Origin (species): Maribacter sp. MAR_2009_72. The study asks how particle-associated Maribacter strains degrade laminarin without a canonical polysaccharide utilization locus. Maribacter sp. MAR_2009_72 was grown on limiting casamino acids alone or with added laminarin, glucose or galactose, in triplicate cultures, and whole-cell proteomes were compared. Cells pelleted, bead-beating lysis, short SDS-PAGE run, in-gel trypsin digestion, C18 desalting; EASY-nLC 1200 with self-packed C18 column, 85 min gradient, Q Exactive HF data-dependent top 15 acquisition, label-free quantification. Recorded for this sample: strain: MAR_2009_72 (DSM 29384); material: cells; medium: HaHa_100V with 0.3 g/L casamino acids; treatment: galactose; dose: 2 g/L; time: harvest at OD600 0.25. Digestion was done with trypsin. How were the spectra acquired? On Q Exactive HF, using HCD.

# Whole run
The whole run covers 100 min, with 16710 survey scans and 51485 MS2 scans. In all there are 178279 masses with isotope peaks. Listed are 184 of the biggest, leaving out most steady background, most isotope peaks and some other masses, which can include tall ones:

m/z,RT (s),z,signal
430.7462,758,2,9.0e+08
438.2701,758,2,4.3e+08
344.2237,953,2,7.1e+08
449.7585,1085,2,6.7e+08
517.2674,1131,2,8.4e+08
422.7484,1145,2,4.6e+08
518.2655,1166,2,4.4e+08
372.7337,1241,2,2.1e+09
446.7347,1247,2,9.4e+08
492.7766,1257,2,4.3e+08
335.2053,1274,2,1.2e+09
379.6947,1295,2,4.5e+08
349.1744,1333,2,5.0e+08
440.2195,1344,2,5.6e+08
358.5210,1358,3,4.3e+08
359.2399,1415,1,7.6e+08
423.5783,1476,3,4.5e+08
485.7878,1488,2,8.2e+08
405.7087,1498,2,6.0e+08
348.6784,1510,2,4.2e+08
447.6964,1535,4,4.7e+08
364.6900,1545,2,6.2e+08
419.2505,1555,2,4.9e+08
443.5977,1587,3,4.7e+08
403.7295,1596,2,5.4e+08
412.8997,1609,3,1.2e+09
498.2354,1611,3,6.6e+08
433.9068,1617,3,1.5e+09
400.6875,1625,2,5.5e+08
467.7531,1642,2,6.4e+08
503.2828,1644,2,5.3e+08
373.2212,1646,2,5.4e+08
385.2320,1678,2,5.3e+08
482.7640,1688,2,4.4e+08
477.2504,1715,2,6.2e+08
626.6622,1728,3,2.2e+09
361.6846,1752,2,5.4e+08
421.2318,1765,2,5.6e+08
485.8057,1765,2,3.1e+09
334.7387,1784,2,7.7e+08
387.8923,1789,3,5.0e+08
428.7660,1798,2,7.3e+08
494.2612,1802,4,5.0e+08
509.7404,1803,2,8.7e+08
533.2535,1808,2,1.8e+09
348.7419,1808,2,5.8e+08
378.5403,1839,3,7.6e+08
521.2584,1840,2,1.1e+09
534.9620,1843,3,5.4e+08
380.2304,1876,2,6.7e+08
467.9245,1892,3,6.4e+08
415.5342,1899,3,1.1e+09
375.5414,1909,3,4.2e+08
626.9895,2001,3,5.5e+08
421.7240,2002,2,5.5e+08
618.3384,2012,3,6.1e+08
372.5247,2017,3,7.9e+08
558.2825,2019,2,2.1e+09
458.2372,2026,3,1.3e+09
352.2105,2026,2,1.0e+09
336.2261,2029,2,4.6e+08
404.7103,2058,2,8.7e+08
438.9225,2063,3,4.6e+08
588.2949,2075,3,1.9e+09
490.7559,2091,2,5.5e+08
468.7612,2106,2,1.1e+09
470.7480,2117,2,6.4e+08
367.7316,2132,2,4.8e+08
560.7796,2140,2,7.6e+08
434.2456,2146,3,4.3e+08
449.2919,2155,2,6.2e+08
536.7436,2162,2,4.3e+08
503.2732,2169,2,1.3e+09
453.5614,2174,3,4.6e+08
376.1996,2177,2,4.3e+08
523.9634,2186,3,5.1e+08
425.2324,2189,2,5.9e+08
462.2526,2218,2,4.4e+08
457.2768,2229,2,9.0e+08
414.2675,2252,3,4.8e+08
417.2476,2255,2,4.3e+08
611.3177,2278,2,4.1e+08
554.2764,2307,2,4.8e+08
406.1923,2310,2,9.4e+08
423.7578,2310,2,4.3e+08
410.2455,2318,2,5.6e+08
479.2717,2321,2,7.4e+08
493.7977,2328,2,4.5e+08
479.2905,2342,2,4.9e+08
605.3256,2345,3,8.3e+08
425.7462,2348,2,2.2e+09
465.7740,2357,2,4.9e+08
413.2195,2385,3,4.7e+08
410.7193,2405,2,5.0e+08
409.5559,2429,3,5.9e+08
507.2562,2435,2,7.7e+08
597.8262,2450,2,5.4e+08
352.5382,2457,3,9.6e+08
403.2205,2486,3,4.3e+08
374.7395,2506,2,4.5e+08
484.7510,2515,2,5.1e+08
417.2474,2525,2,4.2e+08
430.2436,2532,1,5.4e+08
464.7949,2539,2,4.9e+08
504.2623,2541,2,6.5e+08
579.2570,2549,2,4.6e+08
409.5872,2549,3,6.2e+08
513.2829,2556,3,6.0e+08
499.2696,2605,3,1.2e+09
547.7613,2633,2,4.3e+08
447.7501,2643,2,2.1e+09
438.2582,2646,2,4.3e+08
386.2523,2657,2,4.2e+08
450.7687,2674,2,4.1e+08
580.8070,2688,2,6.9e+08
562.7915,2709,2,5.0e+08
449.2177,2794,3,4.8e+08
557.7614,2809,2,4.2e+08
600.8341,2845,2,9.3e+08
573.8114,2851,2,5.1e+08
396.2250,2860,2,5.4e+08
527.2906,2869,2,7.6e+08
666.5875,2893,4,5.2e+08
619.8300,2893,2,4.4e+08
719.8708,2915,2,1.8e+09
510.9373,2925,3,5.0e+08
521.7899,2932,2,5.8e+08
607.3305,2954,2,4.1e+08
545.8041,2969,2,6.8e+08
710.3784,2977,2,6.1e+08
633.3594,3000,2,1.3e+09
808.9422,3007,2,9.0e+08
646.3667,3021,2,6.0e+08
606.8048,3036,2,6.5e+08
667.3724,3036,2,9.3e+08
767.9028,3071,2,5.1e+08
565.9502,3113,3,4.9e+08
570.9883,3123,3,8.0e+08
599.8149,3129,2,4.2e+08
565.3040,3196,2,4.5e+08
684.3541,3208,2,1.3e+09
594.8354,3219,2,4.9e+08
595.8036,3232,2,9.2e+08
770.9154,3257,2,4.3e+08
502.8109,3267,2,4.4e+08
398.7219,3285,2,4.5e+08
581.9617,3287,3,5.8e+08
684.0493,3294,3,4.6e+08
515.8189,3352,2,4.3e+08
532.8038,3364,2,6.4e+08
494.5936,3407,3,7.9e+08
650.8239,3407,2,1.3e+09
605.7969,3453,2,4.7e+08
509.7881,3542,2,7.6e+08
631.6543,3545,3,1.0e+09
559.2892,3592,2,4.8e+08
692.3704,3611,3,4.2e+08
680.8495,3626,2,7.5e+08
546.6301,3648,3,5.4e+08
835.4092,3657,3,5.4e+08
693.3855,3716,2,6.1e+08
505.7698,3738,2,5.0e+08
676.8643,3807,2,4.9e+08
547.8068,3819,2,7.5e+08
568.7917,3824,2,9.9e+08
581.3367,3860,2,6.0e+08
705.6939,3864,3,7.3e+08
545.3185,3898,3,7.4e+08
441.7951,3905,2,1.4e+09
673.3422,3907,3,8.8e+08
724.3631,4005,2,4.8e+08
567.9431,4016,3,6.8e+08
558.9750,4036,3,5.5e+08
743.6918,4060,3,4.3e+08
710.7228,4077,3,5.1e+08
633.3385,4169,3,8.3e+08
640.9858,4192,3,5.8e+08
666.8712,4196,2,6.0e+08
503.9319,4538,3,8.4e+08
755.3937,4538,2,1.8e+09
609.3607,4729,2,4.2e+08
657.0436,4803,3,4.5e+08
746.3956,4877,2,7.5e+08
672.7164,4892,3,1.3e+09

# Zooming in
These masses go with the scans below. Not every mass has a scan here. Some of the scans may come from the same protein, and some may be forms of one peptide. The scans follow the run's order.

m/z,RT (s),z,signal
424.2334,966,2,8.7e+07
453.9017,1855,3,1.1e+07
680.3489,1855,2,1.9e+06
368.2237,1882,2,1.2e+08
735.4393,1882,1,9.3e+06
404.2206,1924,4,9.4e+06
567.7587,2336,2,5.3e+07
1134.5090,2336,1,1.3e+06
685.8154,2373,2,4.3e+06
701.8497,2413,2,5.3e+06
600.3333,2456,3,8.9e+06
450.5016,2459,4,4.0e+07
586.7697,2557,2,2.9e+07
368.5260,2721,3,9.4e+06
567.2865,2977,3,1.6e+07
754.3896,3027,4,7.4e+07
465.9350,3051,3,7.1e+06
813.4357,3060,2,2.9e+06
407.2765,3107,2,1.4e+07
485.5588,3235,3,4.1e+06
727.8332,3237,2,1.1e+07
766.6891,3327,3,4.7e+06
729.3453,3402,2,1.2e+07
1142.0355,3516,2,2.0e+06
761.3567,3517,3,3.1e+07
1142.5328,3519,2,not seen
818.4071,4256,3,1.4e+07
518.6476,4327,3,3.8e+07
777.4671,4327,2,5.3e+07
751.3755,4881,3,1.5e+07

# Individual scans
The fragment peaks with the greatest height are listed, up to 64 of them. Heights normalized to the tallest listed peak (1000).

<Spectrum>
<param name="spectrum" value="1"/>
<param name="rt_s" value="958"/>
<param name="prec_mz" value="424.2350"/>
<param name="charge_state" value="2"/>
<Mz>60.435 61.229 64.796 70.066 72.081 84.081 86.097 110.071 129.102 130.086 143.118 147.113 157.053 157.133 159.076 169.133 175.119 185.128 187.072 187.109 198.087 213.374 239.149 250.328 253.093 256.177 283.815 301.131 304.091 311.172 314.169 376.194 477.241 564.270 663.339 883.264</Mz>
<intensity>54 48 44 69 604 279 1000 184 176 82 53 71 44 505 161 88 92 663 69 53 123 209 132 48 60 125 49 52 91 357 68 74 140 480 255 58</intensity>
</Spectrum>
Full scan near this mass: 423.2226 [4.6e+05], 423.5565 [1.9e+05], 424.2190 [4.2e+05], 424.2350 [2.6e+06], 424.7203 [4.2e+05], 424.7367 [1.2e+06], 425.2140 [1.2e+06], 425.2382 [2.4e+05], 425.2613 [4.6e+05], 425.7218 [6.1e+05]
Hits:
* LAVSTSNR - very strong
Annotation: 72.081: immonium V, 86.097: immonium L/I, 157.133: a2, 175.119: y1, 185.128: b2, 187.109: int. VS, 376.194: y3, 477.241: y4, 564.270: y5, 663.339: y6

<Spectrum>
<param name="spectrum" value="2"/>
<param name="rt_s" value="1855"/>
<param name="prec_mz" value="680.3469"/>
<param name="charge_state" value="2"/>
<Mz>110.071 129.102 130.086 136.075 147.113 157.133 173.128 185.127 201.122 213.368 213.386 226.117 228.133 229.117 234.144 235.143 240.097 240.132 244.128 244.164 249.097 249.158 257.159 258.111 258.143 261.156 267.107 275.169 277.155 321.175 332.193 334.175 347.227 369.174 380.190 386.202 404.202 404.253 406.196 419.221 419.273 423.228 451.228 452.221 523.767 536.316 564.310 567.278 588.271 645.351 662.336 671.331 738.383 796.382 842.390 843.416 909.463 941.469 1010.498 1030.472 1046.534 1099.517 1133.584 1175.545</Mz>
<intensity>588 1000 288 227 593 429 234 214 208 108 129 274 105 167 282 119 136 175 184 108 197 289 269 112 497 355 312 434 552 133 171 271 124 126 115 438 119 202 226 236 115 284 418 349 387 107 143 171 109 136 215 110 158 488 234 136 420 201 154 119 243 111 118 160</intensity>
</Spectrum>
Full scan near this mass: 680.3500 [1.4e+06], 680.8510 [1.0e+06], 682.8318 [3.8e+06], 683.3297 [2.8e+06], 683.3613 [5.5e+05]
Hits:
* AIEHIDYVSANK - very strong
Annotation: 110.071: immonium H, 129.102: y1-H2O, 130.086: y1-NH3, 136.075: immonium Y, 147.113: y1, 157.133: a2, 185.127: b2, 240.132: int. VSA-H2O, 244.128: y2-NH3, 258.143: int. VSA, 261.156: y2, 332.193: y3, 380.190: int. IEH, 419.221: y4, 451.228: b4, 523.767: y9++, 536.316: a5, 564.310: b5, 671.331: precursor-H2O++, 796.382: y7, 842.390: b7, 909.463: y8, 941.469: b8, 1010.498: b9-H2O, 1046.534: y9

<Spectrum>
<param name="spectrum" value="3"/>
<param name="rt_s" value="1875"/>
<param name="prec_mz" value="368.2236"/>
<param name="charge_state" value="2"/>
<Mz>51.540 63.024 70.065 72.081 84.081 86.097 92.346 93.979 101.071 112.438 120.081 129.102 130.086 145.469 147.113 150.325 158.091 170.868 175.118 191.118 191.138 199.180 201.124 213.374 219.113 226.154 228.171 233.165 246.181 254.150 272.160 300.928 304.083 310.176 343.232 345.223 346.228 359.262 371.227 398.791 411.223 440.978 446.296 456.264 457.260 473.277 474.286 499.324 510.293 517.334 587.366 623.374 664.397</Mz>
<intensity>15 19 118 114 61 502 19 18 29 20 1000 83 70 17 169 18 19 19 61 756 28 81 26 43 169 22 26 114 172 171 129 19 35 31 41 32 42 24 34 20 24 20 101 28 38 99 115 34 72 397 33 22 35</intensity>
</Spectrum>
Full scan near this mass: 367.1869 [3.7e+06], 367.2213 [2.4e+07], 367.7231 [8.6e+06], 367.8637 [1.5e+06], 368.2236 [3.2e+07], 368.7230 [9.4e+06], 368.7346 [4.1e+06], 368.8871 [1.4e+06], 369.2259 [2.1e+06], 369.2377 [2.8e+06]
Hits:
* AFASIVK - very strong
Annotation: 72.081: immonium V, 84.081: immonium K-NH3, 86.097: immonium L/I, 120.081: immonium F, 129.102: y1-H2O, 130.086: y1-NH3, 147.113: y1, 191.118: a2, 201.124: int. SI, 219.113: b2, 228.171: y2-H2O, 246.181: y2, 254.150: int. ASI-H2O, 272.160: int. ASI, 359.262: y3, 371.227: int. ASIV, 446.296: y4, 499.324: y5-H2O, 517.334: y5, 664.397: y6

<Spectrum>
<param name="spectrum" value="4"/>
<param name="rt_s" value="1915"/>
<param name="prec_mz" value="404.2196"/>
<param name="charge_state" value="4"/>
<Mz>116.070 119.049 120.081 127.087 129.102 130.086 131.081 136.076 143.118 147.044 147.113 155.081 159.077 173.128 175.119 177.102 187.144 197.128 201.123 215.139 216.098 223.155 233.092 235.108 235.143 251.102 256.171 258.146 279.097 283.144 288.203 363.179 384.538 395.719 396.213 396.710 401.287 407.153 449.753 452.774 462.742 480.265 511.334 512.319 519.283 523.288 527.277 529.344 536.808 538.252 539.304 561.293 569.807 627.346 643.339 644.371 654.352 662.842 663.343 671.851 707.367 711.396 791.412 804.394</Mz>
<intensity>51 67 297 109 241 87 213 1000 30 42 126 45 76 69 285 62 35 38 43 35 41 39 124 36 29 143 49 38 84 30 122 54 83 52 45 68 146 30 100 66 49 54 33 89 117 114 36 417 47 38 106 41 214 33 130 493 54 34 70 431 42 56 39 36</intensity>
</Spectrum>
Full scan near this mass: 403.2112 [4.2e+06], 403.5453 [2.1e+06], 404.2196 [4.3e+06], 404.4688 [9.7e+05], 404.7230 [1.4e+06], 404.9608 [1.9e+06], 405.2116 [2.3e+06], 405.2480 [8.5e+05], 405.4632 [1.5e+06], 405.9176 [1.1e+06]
Hits:
* LSAGFTLNRDHNIR - very strong
Annotation: 120.081: immonium F, 173.128: a2, 175.119: y1, 201.123: b2, 216.098: int. SAG, 288.203: y2, 462.742: y7++, 519.283: y8++, 539.304: y4, 561.293: y9-NH3++, 569.807: y9++, 643.339: y10++, 662.842: y11-H2O++, 663.343: y11-NH3++, 671.851: y11++, 707.367: y12++

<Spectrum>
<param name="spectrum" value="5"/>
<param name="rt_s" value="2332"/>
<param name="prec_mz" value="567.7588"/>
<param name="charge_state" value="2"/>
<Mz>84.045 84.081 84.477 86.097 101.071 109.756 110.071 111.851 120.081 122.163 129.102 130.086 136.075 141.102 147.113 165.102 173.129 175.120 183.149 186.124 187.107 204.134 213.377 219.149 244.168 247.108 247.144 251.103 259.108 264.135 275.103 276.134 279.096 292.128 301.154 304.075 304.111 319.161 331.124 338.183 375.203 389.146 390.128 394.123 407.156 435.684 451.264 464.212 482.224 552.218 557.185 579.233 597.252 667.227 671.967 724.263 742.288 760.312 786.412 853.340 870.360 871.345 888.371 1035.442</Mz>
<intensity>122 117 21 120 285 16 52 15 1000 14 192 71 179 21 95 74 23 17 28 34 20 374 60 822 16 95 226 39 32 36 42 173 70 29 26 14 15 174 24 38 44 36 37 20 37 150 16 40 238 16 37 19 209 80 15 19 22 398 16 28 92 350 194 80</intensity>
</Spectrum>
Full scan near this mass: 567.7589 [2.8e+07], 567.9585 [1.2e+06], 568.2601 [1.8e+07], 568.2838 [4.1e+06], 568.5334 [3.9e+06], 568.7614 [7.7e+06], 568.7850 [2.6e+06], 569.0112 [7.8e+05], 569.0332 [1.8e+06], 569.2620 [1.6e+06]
Hits:
* VFQYDYDGK - very strong
Annotation: 84.045: immonium Q-NH3, 84.081: immonium K-NH3, 101.071: immonium Q, 120.081: immonium F, 129.102: y1-H2O, 130.086: y1-NH3, 136.075: immonium Y, 147.113: y1, 186.124: y2-H2O, 187.107: y2-NH3, 204.134: y2, 219.149: a2, 247.144: b2, 251.103: int. YD-CO, 264.135: int. QY-CO, 276.134: int. FQ, 279.096: int. YD, 292.128: int. QY, 301.154: y3-H2O, 319.161: y3, 375.203: b3, 394.123: int. DYD, 407.156: int. QYD, 435.684: y7-H2O++, 464.212: y4-H2O, 482.224: y4, 557.185: int. YDYD, 597.252: y5, 760.312: y6, 870.360: y7-H2O, 871.345: y7-NH3, 888.371: y7, 1035.442: y8

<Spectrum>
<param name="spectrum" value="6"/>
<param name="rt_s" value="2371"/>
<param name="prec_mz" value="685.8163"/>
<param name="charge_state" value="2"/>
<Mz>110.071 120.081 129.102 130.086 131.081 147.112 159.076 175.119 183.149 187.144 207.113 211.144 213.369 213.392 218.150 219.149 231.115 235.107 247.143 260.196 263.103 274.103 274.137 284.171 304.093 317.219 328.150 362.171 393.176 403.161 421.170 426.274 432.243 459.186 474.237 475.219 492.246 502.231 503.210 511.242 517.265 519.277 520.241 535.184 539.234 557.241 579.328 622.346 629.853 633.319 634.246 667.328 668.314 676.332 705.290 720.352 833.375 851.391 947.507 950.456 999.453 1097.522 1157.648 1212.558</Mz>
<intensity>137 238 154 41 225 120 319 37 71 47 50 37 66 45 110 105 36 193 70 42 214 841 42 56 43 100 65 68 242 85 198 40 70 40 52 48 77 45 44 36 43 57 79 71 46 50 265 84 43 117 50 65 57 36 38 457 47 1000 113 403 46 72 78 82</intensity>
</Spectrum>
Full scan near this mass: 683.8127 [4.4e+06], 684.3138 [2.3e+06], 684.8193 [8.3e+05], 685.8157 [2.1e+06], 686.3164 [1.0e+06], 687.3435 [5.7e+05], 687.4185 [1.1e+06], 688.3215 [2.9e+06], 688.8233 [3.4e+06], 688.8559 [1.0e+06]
Hits:
* SADFVMSNSDVAK - very strong
Annotation: 120.081: immonium F, 129.102: y1-H2O, 130.086: y1-NH3, 131.081: a2, 147.112: y1, 159.076: b2, 218.150: y2, 219.149: int. FV-CO, 231.115: int. VM, 235.107: int. DF-CO, 247.143: int. FV, 263.103: int. DF, 274.103: b3, 317.219: y3, 362.171: int. DFV, 393.176: a4, 403.161: b4-H2O, 421.170: b4, 432.243: y4, 492.246: a5, 502.231: b5-H2O, 519.277: y5, 520.241: b5, 633.319: y6, 720.352: y7, 833.375: y8-H2O, 851.391: y8, 950.456: y9, 1097.522: y10, 1212.558: y11

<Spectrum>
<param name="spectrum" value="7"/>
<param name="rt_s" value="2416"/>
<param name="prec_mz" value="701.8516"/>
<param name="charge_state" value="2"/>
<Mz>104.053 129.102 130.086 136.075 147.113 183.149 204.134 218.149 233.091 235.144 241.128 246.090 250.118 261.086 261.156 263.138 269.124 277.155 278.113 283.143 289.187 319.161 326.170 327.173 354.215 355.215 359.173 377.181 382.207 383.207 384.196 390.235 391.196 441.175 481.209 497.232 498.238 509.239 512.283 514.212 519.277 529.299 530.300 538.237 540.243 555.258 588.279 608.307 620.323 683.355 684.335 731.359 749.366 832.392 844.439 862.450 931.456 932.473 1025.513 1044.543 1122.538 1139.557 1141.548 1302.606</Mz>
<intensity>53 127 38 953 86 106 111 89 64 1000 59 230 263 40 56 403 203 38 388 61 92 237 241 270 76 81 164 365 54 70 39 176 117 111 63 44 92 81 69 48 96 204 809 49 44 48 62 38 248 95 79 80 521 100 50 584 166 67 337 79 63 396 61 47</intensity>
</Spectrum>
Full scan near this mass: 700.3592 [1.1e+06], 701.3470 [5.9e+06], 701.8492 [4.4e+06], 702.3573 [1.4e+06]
Hits:
* VYNYLETETAAK isolated at M+1 - very strong
Annotation: 129.102: y1-H2O, 130.086: y1-NH3, 136.075: immonium Y, 147.113: y1, 218.149: y2, 235.144: a2, 250.118: int. YN-CO, 263.138: b2, 277.155: int. YL, 278.113: int. YN, 289.187: y3, 359.173: b3-H2O, 377.181: b3, 390.235: y4, 391.196: int. NYL, 441.175: int. YNY, 519.277: y5, 540.243: b4, 620.323: y6, 731.359: y7-H2O, 749.366: y7, 844.439: y8-H2O, 862.450: y8, 1025.513: y9, 1122.538: y10-NH3, 1139.557: y10

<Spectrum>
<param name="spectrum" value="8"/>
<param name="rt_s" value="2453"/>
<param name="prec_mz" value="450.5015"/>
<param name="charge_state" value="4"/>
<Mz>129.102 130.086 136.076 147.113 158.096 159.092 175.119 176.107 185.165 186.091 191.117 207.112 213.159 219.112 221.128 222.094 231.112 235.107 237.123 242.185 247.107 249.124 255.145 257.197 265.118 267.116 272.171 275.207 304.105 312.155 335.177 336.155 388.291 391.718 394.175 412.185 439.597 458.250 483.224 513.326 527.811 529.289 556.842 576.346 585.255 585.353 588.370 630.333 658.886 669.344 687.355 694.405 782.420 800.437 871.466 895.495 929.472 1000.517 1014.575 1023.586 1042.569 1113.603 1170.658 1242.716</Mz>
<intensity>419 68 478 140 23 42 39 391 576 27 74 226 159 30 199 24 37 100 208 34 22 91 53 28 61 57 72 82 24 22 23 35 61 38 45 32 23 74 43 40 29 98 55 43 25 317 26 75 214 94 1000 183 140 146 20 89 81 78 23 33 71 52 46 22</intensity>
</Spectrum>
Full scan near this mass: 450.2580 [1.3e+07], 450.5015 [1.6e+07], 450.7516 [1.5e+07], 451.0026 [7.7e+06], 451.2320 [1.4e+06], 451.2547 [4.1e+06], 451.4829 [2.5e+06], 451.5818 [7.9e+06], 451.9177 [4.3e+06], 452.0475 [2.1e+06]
Hits:
* FTYAFGSARPIAEIKK - very strong
Annotation: 129.102: y1-H2O, 130.086: y1-NH3, 136.076: immonium Y, 147.113: y1, 221.128: a2, 231.112: b2-H2O, 249.124: b2, 257.197: y2-H2O, 275.207: y2, 336.155: int. TYA, 388.291: y3, 394.175: b3-H2O, 412.185: b3, 439.597: y12+++, 483.224: b4, 513.326: y9++, 556.842: y10++, 576.346: y11-H2O++, 585.353: y11++, 588.370: y5, 658.886: y12++, 694.405: y13++
Likely co-fragmented peptide: VLGTAWPR (2+), giving 175.119: y1, 213.159: b2, 272.171: y2, 458.250: y3, 529.289: y4, 630.333: y5, 687.355: y6, 800.437: y7

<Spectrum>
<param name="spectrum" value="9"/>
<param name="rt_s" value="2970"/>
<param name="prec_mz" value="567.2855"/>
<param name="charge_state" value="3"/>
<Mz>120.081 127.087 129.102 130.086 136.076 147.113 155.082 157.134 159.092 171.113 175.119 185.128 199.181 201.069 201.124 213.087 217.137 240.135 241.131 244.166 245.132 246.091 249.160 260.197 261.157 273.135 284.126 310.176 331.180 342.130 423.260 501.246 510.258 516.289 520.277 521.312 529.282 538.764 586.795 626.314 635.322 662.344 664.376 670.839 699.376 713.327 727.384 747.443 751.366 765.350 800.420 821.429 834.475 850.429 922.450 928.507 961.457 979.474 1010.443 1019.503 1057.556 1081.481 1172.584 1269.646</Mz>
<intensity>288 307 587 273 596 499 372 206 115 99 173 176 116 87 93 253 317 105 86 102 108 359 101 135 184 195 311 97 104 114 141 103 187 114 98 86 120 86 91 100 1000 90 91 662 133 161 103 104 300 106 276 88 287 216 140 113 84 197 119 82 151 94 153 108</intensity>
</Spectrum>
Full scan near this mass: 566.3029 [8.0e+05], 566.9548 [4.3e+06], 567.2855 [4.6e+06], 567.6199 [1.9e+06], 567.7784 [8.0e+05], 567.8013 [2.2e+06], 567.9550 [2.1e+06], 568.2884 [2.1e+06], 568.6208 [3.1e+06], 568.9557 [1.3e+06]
Hits:
* GGMIAPDEKTFEYIK isolated at M+1 - very strong
Annotation: 120.081: immonium F, 129.102: y1-H2O, 130.086: y1-NH3, 136.076: immonium Y, 147.113: y1, 157.134: int. IA-CO, 185.128: int. IA, 213.087: int. PD, 217.137: int. MI-CO, 245.132: int. MI, 246.091: b3, 260.197: y2, 284.126: int. APD, 342.130: int. PDE, 423.260: y3, 520.277: y8-H2O++, 529.282: y8++, 586.795: y9++, 626.314: y10-H2O++, 635.322: y10++, 670.839: y11++, 699.376: y5, 727.384: y12++, 800.420: y6, 928.507: y7, 1057.556: y8, 1172.584: y9, 1269.646: y10

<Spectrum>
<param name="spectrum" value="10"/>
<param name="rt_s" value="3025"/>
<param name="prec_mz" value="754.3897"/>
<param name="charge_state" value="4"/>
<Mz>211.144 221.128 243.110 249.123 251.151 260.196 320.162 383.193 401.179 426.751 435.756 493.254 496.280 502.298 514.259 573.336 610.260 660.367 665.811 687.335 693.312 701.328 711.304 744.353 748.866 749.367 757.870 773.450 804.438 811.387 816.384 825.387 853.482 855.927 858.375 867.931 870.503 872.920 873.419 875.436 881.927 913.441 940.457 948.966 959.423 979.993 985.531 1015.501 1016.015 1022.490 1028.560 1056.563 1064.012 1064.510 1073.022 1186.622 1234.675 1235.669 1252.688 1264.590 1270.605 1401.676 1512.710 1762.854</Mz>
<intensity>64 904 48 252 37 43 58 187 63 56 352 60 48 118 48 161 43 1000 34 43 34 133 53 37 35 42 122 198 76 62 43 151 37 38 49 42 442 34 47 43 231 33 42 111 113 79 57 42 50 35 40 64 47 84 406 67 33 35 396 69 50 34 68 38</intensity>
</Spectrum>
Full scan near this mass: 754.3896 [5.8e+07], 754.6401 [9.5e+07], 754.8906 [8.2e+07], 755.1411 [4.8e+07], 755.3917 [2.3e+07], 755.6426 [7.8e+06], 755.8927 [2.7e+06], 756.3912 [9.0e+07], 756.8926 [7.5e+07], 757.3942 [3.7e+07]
Hits:
* TFATADHNTPTINQHLPVADPLSANQLK - very strong
Annotation: 211.144: int. LP, 221.128: a2, 243.110: int. NQ, 249.123: b2, 251.151: int. HL, 260.196: y2, 320.162: b3, 383.193: int. PVAD, 401.179: int. SANQ, 426.751: y8-H2O++, 435.756: y8++, 493.254: int. INQH, 502.298: y4, 573.336: y5, 660.367: y6, 773.450: y7, 816.384: b15-H2O++, 825.387: b15++, 853.482: y8-NH3, 858.375: b8, 870.503: y8, 872.920: b16-H2O++, 873.419: b16-NH3++, 881.927: b16++, 959.423: b9, 979.993: b18++, 985.531: y9, 1015.501: b19++, 1028.560: y19++, 1056.563: y10, 1064.012: b20-H2O++, 1064.510: b20-NH3++, 1073.022: b20++, 1234.675: y12-H2O, 1235.669: y12-NH3, 1252.688: y12, 1270.605: b12, 1512.710: b14, 1762.854: b16

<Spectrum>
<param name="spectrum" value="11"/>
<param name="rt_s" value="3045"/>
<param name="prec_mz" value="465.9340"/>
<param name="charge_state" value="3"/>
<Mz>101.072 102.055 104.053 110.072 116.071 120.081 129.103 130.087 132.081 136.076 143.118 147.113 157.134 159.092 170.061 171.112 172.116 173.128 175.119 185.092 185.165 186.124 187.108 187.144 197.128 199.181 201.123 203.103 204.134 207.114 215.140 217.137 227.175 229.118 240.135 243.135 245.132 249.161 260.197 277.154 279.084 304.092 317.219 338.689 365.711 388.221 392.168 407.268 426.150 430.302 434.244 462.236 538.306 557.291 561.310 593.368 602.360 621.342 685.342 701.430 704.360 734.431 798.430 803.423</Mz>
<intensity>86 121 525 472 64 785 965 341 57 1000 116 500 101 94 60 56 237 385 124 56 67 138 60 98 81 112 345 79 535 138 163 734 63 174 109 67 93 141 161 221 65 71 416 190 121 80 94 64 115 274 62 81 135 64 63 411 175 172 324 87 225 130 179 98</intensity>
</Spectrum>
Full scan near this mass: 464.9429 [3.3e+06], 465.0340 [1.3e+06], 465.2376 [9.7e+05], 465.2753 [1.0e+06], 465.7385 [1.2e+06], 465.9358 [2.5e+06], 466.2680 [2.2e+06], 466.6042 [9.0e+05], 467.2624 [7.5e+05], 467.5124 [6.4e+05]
Hits:
* IEKGEFVYLIGK - very strong
Annotation: 102.055: immonium E, 120.081: immonium F, 129.103: y1-H2O, 130.087: y1-NH3, 136.076: immonium Y, 147.113: y1, 186.124: y2-H2O, 187.108: y2-NH3, 204.134: y2, 215.140: a2, 243.135: b2, 317.219: y3, 430.302: y4, 462.236: int. KGEF, 557.291: b5, 593.368: y5, 704.360: b6, 803.423: b7

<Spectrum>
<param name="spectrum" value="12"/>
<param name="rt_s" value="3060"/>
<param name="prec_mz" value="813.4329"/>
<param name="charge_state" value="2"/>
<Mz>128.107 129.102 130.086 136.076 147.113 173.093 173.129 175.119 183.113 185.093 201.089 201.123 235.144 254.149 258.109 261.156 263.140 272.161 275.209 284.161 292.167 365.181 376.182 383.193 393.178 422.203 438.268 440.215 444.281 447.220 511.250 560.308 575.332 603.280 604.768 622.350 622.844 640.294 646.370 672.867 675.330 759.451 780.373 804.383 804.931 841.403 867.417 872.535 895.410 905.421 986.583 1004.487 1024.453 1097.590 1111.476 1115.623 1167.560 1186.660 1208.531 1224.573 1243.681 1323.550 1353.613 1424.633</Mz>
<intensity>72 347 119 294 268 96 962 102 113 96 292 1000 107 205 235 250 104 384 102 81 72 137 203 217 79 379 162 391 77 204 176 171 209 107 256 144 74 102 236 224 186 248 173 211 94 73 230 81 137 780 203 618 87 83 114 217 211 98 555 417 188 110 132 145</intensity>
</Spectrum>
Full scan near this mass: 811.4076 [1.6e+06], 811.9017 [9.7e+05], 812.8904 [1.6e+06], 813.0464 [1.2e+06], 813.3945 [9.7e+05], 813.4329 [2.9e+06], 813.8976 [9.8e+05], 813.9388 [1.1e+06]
Hits: no reliable match
Several fragments fit a peptide of similar m/z: SLAEGYVTEDLADGGK (2+), giving 147.113: y1, 201.123: b2, 261.156: y3, 272.161: b3, 376.182: y4, 447.220: y5, 560.308: y6, 675.330: y7, 905.421: y9, 1004.487: y10, 1167.560: y11, 1224.573: y12, 1353.613: y13

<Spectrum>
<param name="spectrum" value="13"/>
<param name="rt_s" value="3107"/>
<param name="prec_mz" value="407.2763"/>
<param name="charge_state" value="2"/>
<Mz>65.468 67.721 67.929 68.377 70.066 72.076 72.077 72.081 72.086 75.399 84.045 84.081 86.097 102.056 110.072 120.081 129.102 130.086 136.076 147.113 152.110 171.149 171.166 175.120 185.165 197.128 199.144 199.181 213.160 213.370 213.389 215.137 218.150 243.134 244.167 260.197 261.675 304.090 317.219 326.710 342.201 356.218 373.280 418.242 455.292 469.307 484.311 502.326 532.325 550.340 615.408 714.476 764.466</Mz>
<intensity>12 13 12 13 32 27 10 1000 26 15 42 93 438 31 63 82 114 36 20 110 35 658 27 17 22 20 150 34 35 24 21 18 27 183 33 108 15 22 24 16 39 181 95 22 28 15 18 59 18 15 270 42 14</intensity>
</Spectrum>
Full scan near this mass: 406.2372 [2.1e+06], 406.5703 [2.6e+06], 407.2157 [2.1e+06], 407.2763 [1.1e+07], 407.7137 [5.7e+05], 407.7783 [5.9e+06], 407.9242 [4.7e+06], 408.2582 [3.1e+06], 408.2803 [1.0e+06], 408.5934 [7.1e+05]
Hits:
* VVLELLK - very strong
Annotation: 72.081: immonium V, 84.045: immonium E-H2O, 84.081: immonium K-NH3, 86.097: immonium L/I, 102.056: immonium E, 129.102: y1-H2O, 130.086: y1-NH3, 147.113: y1, 171.149: a2, 185.165: int. VL-CO, 199.144: b2, 213.160: int. VL, 215.137: int. LE-CO, 243.134: int. LE, 260.197: y2, 342.201: int. VLE, 356.218: int. LEL, 373.280: y3, 484.311: y4-H2O, 502.326: y4, 615.408: y5, 714.476: y6

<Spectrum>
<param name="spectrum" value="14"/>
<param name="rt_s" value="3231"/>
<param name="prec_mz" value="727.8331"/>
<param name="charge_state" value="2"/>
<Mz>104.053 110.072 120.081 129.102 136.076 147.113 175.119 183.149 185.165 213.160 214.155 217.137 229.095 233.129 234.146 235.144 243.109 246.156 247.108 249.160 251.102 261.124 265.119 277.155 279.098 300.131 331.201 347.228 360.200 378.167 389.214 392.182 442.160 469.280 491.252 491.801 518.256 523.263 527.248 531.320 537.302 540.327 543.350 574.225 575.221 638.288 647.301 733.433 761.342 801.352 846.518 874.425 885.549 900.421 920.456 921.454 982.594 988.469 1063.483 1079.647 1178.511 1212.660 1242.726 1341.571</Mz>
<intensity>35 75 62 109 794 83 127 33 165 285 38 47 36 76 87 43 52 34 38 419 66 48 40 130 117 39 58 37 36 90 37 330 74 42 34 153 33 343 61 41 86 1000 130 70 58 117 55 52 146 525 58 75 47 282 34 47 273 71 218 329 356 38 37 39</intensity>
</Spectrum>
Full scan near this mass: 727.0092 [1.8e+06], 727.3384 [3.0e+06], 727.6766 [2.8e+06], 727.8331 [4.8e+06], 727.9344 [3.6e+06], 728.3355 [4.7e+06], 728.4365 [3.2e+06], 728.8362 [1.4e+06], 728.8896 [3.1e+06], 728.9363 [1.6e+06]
Hits:
* LYDYVYDYANR - very strong
Annotation: 136.076: immonium Y, 175.119: y1, 249.160: a2, 251.102: int. YD-CO, 277.155: b2, 279.098: int. YD, 360.200: y3, 378.167: int. DYV, 392.182: b3, 442.160: int. YDY, 523.263: y4, 638.288: y5, 801.352: y6, 900.421: y7, 1063.483: y8, 1178.511: y9, 1341.571: y10
Likely co-fragmented peptide: VLYPPTIQPVLSK (2+), giving 147.113: y1, 213.160: b2, 234.146: y2, 347.228: y3, 543.350: y5, 982.594: y9, 1079.647: y10

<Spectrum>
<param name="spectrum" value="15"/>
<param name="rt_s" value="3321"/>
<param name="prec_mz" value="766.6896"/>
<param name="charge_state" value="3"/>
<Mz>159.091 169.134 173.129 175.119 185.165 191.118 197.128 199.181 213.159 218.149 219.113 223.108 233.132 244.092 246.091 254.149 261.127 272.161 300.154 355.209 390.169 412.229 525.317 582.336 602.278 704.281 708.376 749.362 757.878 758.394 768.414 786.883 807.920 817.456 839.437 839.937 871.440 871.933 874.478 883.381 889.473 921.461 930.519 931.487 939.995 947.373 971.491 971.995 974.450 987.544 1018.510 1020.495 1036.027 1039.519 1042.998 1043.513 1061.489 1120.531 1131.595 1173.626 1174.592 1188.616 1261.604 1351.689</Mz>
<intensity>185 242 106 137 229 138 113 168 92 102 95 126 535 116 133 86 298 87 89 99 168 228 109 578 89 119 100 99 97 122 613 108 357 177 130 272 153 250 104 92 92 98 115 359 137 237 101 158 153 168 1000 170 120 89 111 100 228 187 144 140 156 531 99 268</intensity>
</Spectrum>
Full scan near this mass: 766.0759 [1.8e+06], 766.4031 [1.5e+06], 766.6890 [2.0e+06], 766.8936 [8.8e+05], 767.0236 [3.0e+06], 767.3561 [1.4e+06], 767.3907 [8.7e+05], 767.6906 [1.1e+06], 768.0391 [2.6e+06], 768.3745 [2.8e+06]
Hits:
* M(ox)LEENANEYGISYWGLGHAK - very strong
Annotation: 159.091: immonium W, 197.128: b2-CH4SO, 218.149: y2, 233.132: a2, 244.092: int. EN, 261.127: b2, 355.209: y3, 390.169: b3, 412.229: y4, 525.317: y5, 582.336: y6, 768.414: y7, 883.381: b8-CH4SO, 931.487: y8, 947.373: b8, 1018.510: y9, 1131.595: y10, 1188.616: y11, 1351.689: y12

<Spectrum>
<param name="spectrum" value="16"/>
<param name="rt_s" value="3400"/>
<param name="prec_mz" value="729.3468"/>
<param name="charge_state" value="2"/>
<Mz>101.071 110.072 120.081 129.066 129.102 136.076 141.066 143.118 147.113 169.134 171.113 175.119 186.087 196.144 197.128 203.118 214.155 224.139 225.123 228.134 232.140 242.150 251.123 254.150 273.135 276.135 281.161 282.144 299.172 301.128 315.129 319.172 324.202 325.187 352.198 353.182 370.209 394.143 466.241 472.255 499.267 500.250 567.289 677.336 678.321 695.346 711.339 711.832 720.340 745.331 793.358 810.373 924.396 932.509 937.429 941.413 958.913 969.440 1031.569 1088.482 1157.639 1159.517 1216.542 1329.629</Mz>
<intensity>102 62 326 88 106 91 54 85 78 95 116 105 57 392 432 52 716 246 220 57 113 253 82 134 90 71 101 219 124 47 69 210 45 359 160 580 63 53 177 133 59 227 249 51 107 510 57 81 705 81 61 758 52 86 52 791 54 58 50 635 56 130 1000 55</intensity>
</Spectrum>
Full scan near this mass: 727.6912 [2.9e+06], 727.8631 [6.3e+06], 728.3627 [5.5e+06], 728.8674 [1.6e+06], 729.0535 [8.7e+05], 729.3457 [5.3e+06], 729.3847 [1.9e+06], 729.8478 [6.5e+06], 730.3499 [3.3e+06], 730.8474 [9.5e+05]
Hits:
* QLGAFMDQTFSGR - very strong
Annotation: 101.071: a1, 120.081: immonium F, 129.066: int. GA, 143.118: int. LG-CO, 171.113: int. LG, 175.119: y1, 214.155: a2, 224.139: b2-H2O, 225.123: b2-NH3, 232.140: y2, 242.150: b2, 276.135: int. GAF, 281.161: b3-H2O, 282.144: b3-NH3, 299.172: b3, 319.172: y3, 352.198: b4-H2O, 353.182: b4-NH3, 370.209: b4, 394.143: int. FMD, 466.241: y4, 499.267: b5-H2O, 500.250: b5-NH3, 567.289: y5, 677.336: y6-H2O, 678.321: y6-NH3, 695.346: y6, 720.340: precursor-H2O++, 745.331: b7-H2O, 810.373: y7, 924.396: y8-NH3, 941.413: y8, 1088.482: y9, 1159.517: y10, 1216.542: y11, 1329.629: y12

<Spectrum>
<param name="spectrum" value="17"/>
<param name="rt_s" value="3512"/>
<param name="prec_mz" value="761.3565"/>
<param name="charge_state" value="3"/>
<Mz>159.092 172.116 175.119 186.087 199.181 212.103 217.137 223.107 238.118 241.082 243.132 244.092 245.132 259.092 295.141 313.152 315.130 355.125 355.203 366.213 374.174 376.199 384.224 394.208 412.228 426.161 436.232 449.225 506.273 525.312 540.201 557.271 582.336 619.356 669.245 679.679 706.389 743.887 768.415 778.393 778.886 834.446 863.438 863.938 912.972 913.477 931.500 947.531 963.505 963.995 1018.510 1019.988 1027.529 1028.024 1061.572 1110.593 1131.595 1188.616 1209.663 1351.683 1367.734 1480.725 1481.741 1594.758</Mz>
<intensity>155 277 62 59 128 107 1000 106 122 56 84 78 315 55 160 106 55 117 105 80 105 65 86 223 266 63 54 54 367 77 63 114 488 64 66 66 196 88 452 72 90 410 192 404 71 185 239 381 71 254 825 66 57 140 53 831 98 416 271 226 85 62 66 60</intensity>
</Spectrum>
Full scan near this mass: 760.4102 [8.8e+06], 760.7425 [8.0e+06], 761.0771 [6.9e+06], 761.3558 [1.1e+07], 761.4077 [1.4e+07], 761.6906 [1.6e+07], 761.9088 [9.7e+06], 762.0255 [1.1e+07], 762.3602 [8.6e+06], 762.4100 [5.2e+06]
Against scan 15, this peptide measures about 16.00 Da lighter. Recurring here: that scan's y4, y5, y6, y7, y9, y10, y11 and y12. Moved by the same mass: scan 15's b2 to 245.132, b3 to 374.174.
Hits:
* MLEENANEYGISYWGLGHAK - very strong
Annotation: 159.092: immonium W, 217.137: a2, 245.132: b2, 315.130: int. ENA, 374.174: b3, 376.199: y7-NH3++, 412.228: y4, 525.312: y5, 582.336: y6, 768.415: y7, 1018.510: y9, 1131.595: y10, 1188.616: y11, 1351.683: y12, 1480.725: y13, 1481.741: y13 iso1, 1594.758: y14

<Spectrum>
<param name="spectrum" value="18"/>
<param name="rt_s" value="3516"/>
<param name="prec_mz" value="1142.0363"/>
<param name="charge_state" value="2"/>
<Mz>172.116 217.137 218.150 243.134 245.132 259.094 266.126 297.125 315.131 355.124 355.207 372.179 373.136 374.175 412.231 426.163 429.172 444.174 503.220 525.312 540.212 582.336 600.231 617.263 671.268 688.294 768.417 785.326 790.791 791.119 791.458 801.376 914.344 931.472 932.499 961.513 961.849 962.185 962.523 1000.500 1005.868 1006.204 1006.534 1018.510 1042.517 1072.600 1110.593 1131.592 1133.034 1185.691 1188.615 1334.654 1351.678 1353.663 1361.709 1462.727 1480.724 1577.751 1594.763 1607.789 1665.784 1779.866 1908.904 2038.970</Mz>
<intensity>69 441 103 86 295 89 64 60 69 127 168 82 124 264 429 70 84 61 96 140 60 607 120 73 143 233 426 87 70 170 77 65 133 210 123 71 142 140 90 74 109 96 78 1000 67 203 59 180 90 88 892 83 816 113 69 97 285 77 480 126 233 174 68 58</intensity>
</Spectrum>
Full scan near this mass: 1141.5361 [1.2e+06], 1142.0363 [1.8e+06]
Hits:
* MLEENANEYGISYWGLGHAK isolated at M+1 - very strong
Annotation: 217.137: a2, 218.150: y2, 243.134: int. LE, 245.132: b2, 259.094: int. EE, 266.126: int. GHA, 315.131: int. ENA, 355.124: int. EEN-H2O, 355.207: y3, 372.179: int. LEE, 373.136: int. EEN, 374.175: b3, 412.231: y4, 429.172: int. ENAN, 444.174: int. EENA, 503.220: b4, 525.312: y5, 582.336: y6, 600.231: b5-NH3, 617.263: b5, 671.268: b6-NH3, 688.294: b6, 768.417: y7, 914.344: b8-NH3, 931.472: y8, 1000.500: y9-H2O, 1018.510: y9, 1131.592: y10, 1133.034: precursor-NH3++, 1188.615: y11, 1334.654: y12-NH3, 1351.678: y12, 1462.727: y13-H2O, 1480.724: y13, 1577.751: y14-NH3, 1594.763: y14, 1665.784: y15, 1779.866: y16, 1908.904: y17

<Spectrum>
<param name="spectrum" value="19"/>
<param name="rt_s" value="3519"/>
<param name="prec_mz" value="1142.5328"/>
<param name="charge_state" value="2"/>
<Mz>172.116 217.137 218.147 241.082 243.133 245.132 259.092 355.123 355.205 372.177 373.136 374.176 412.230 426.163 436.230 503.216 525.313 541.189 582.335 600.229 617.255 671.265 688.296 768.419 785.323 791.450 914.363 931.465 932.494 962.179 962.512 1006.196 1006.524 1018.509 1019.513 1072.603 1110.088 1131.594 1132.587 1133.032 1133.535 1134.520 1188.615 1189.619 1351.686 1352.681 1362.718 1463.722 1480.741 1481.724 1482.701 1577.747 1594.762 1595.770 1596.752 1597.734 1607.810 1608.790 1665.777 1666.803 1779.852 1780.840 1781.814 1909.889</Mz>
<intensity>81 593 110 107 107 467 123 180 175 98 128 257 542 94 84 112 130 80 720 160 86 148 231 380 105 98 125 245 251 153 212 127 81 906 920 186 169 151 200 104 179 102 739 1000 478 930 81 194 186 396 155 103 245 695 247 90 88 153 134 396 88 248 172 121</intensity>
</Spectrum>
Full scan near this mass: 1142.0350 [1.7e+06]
Hits:
* MLEENANEYGISYWGLGHAK isolated at M+2 - very strong
Annotation: 217.137: a2, 218.147: y2, 241.082: int. EE-H2O, 243.133: int. LE, 245.132: b2, 259.092: int. EE, 355.123: int. EEN-H2O, 355.205: y3, 372.177: int. LEE, 373.136: int. EEN, 374.176: b3, 412.230: y4, 503.216: b4, 525.313: y5, 582.335: y6, 600.229: b5-NH3, 617.255: b5, 671.265: b6-NH3, 688.296: b6, 768.419: y7, 785.323: b7-NH3, 914.363: b8-NH3, 931.465: y8, 1018.509: y9, 1019.513: y9 iso1, 1131.594: y10, 1132.587: y10 iso1, 1133.032: precursor-NH3++, 1133.535: precursor-NH3++ iso1, 1188.615: y11, 1189.619: y11 iso1, 1351.686: y12, 1352.681: y12 iso1, 1463.722: y13-NH3, 1480.741: y13, 1577.747: y14-NH3, 1594.762: y14, 1595.770: y14 iso1, 1665.777: y15, 1779.852: y16

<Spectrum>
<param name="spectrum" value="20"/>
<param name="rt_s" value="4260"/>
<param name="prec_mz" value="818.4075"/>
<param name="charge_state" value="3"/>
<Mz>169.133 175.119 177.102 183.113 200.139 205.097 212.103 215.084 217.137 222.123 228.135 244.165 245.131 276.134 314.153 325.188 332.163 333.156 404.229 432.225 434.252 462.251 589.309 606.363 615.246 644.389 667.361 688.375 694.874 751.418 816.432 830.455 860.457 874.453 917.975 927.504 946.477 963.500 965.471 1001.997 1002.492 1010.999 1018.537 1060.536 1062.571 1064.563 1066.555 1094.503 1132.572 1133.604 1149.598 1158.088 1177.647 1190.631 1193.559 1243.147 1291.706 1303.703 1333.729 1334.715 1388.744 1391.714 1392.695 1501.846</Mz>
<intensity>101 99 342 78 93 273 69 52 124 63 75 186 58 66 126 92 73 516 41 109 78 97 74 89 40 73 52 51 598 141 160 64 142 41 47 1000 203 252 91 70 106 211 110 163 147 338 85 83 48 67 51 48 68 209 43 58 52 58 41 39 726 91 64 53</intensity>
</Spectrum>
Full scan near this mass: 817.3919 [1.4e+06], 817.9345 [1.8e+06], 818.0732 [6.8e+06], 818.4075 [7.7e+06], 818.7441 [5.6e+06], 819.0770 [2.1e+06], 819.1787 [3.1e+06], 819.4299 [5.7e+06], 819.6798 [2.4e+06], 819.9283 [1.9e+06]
Hits:
* GFQVEGDSMLPNLHPGEWVLAR isolated at M+1 - very strong
Annotation: 175.119: y1, 177.102: a2, 200.139: int. QV-CO, 205.097: b2, 212.103: int. PN, 217.137: int. ML-CO, 228.135: int. QV, 245.131: int. ML, 276.134: int. FQ, 314.153: int. SML-H2O, 325.188: int. LPN, 332.163: int. SML, 333.156: b3, 404.229: a4, 432.225: b4, 644.389: y5, 694.874: y12++, 751.418: y13++, 830.455: y7, 860.457: y15++, 917.975: y16++, 927.504: y8, 946.477: y17++, 1001.997: y18-H2O++, 1002.492: y18-NH3++, 1010.999: y18++, 1060.536: y19++, 1064.563: y9, 1177.647: y10, 1388.744: y12

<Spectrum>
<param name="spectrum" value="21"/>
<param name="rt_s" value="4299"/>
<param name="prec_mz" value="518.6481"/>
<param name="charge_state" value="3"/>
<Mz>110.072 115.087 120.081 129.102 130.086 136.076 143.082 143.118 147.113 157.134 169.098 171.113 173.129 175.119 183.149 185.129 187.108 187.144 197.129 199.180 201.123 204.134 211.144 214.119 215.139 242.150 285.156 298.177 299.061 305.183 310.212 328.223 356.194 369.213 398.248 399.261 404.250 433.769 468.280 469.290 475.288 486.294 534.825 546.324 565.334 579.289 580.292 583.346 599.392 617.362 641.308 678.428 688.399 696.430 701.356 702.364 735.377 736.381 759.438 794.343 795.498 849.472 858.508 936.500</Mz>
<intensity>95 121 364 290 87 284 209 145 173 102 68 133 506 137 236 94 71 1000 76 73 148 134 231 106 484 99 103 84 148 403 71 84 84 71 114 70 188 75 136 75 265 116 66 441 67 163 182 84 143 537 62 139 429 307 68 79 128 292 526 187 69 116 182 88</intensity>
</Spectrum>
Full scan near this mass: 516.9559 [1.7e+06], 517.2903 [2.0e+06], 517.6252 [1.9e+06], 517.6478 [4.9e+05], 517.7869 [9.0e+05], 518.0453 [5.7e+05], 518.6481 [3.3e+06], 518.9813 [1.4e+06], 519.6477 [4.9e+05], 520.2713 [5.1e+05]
Hits:
* TLLASPLVAAAAAVTGK - moderate
* TILASPLVAAAAAVTGK - very weak
I/L variants: identical fragment masses.
Annotation (best match): 115.087: int. AA-CO, 129.102: y1-H2O, 130.086: y1-NH3, 143.082: int. AA, 143.118: int. VA-CO, 147.113: y1, 157.134: int. LA-CO, 171.113: int. VA, 173.129: int. VT-CO, 183.149: int. PL-CO, 185.129: int. LA, 187.108: y2-NH3, 187.144: a2, 197.129: b2-H2O, 201.123: int. VT, 204.134: y2, 211.144: int. PL, 214.119: int. AAA, 215.139: b2, 242.150: int. VAA, 285.156: int. AAAA, 298.177: int. SPL, 305.183: y3, 310.212: b3-H2O, 328.223: b3, 369.213: int. LASP, 399.261: b4, 404.250: y4, 468.280: b5-H2O, 475.288: y5, 486.294: b5, 534.825: y12++, 546.324: y6, 565.334: b6-H2O, 583.346: b6, 617.362: y7, 688.399: y8, 696.430: b7, 759.438: y9, 795.498: b8, 858.508: y10

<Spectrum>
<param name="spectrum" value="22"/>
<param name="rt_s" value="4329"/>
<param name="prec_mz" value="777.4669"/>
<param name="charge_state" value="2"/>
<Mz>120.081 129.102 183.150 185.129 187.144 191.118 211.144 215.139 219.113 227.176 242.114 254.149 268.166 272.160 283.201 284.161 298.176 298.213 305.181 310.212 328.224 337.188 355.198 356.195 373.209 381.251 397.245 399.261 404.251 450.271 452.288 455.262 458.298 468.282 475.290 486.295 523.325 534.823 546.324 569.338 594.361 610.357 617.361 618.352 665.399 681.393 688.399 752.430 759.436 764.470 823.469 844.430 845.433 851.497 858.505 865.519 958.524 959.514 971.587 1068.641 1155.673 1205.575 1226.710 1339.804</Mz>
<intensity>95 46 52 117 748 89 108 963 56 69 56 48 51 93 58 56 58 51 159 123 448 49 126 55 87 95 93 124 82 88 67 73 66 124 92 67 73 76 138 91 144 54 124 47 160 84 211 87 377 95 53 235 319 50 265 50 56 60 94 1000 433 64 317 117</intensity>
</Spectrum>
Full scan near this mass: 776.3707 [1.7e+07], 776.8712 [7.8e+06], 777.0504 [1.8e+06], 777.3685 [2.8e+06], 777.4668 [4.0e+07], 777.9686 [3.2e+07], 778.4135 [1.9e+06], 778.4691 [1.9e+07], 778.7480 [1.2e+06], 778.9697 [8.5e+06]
Hits:
* TLLASPLVAAAAAVTGK - moderate
* TILASPLVAAAAAVTGK - very weak
I/L variants: identical fragment masses.
Annotation (best match): 129.102: y1-H2O, 183.150: int. PL-CO, 185.129: int. LA, 187.144: a2, 211.144: int. PL, 215.139: b2, 227.176: int. LL, 254.149: int. LAS-H2O, 272.160: int. LAS, 298.176: int. SPL, 298.213: int. LLA, 305.181: y3, 310.212: b3-H2O, 328.224: b3, 381.251: b4-H2O, 397.245: int. SPLV, 399.261: b4, 404.251: y4, 452.288: int. PLVAA, 458.298: a5, 468.282: b5-H2O, 475.290: y5, 486.295: b5, 523.325: int. PLVAAA, 534.823: y12++, 546.324: y6, 569.338: y13-H2O++, 617.361: y7, 688.399: y8, 759.436: y9, 858.505: y10, 971.587: y11, 1068.641: y12, 1155.673: y13, 1226.710: y14, 1339.804: y15

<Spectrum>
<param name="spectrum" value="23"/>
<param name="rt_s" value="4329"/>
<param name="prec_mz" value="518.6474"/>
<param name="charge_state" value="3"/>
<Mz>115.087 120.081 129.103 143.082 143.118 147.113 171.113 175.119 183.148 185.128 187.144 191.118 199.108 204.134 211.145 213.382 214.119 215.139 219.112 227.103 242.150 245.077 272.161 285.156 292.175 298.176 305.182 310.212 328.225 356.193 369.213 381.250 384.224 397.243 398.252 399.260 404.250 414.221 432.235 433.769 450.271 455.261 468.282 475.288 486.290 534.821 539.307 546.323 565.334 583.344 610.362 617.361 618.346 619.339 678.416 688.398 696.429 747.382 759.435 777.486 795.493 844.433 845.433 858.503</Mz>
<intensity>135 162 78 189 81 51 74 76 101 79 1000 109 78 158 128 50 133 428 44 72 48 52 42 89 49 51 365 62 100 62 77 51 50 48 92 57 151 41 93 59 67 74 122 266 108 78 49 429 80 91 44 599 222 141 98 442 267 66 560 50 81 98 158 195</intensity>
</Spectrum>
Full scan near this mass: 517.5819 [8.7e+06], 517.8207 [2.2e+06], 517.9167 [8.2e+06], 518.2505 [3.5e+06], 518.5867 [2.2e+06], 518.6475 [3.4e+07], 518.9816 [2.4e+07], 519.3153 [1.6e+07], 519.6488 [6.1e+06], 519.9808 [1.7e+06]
Hits:
* TLLASPLVAAAAAVTGK - moderate
* TILASPLVAAAAAVTGK - very weak
I/L variants: identical fragment masses.
Annotation (best match): 115.087: int. AA-CO, 129.103: y1-H2O, 143.082: int. AA, 143.118: int. VA-CO, 147.113: y1, 171.113: int. VA, 183.148: int. PL-CO, 185.128: int. LA, 187.144: a2, 204.134: y2, 211.145: int. PL, 214.119: int. AAA, 215.139: b2, 242.150: int. VAA, 272.161: int. LAS, 285.156: int. AAAA, 298.176: int. SPL, 305.182: y3, 310.212: b3-H2O, 328.225: b3, 369.213: int. LASP, 381.250: b4-H2O, 397.243: int. SPLV, 399.260: b4, 404.250: y4, 468.282: b5-H2O, 475.288: y5, 486.290: b5, 534.821: y12++, 546.323: y6, 565.334: b6-H2O, 583.344: b6, 617.361: y7, 678.416: b7-H2O, 688.398: y8, 696.429: b7, 759.435: y9, 777.486: b8-H2O, 795.493: b8, 858.503: y10

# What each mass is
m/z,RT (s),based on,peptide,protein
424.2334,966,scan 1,LAVSTSNR,leuC
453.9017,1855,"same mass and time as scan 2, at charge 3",AIEHIDYVSANK,"Phage repressor protein C, contains Cro/C1-type HTH and peptisase s24 domains (A0ABY0UAF9)"
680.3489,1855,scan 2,AIEHIDYVSANK,"Phage repressor protein C, contains Cro/C1-type HTH and peptisase s24 domains (A0ABY0UAF9)"
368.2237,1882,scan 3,AFASIVK,leuC
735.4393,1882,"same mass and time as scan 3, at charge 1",AFASIVK,leuC
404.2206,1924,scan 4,LSAGFTLNRDHNIR,-
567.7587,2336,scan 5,VFQYDYDGK,-
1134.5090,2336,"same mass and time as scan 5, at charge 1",VFQYDYDGK,-
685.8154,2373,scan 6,SADFVMSNSDVAK,-
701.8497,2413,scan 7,VYNYLETETAAK isolated at M+1,-
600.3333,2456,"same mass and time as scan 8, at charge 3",FTYAFGSARPIAEIKK,-
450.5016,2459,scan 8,FTYAFGSARPIAEIKK,-
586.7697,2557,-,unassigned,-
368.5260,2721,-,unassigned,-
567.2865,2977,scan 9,GGMIAPDEKTFEYIK isolated at M+1,leuC
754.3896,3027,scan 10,TFATADHNTPTINQHLPVADPLSANQLK,leuC
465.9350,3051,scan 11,IEKGEFVYLIGK,-
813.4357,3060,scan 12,unassigned,-
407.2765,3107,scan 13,VVLELLK,"Phage repressor protein C, contains Cro/C1-type HTH and peptisase s24 domains (A0ABY0UAF9)"
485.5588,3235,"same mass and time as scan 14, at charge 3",LYDYVYDYANR,-
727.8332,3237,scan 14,LYDYVYDYANR,-
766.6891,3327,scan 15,M(ox)LEENANEYGISYWGLGHAK,leuC
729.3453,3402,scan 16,QLGAFMDQTFSGR,-
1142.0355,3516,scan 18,MLEENANEYGISYWGLGHAK isolated at M+1,leuC
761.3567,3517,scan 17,MLEENANEYGISYWGLGHAK,leuC
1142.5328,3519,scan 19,MLEENANEYGISYWGLGHAK isolated at M+2,leuC
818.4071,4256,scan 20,GFQVEGDSMLPNLHPGEWVLAR isolated at M+1,"Phage repressor protein C, contains Cro/C1-type HTH and peptisase s24 domains (A0ABY0UAF9)"
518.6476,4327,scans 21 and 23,TLLASPLVAAAAAVTGK (I or L uncertain),leuC
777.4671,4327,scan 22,TLLASPLVAAAAAVTGK (I or L uncertain),leuC
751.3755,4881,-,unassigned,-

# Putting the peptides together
- Scans 1, 3, 9, 10, 15, 17, 18, 19, 21, 22 and 23: 6 peptides of 3-isopropylmalate dehydratase large subunit (leuC, A0A1H4R443, Maribacter dokdonensis). These scans cover residues 59-106, 232-246, 357-363, 423-430 and 442-458 of its 470 residues.
- Scans 2, 13 and 20: 3 peptides of Phage repressor protein C, contains Cro/C1-type HTH and peptisase s24 domains (SAMN05192545_1222, A0ABY0UAF9, Maribacter dokdonensis). These scans cover residues 48-54 and 135-168 of its 255 residues.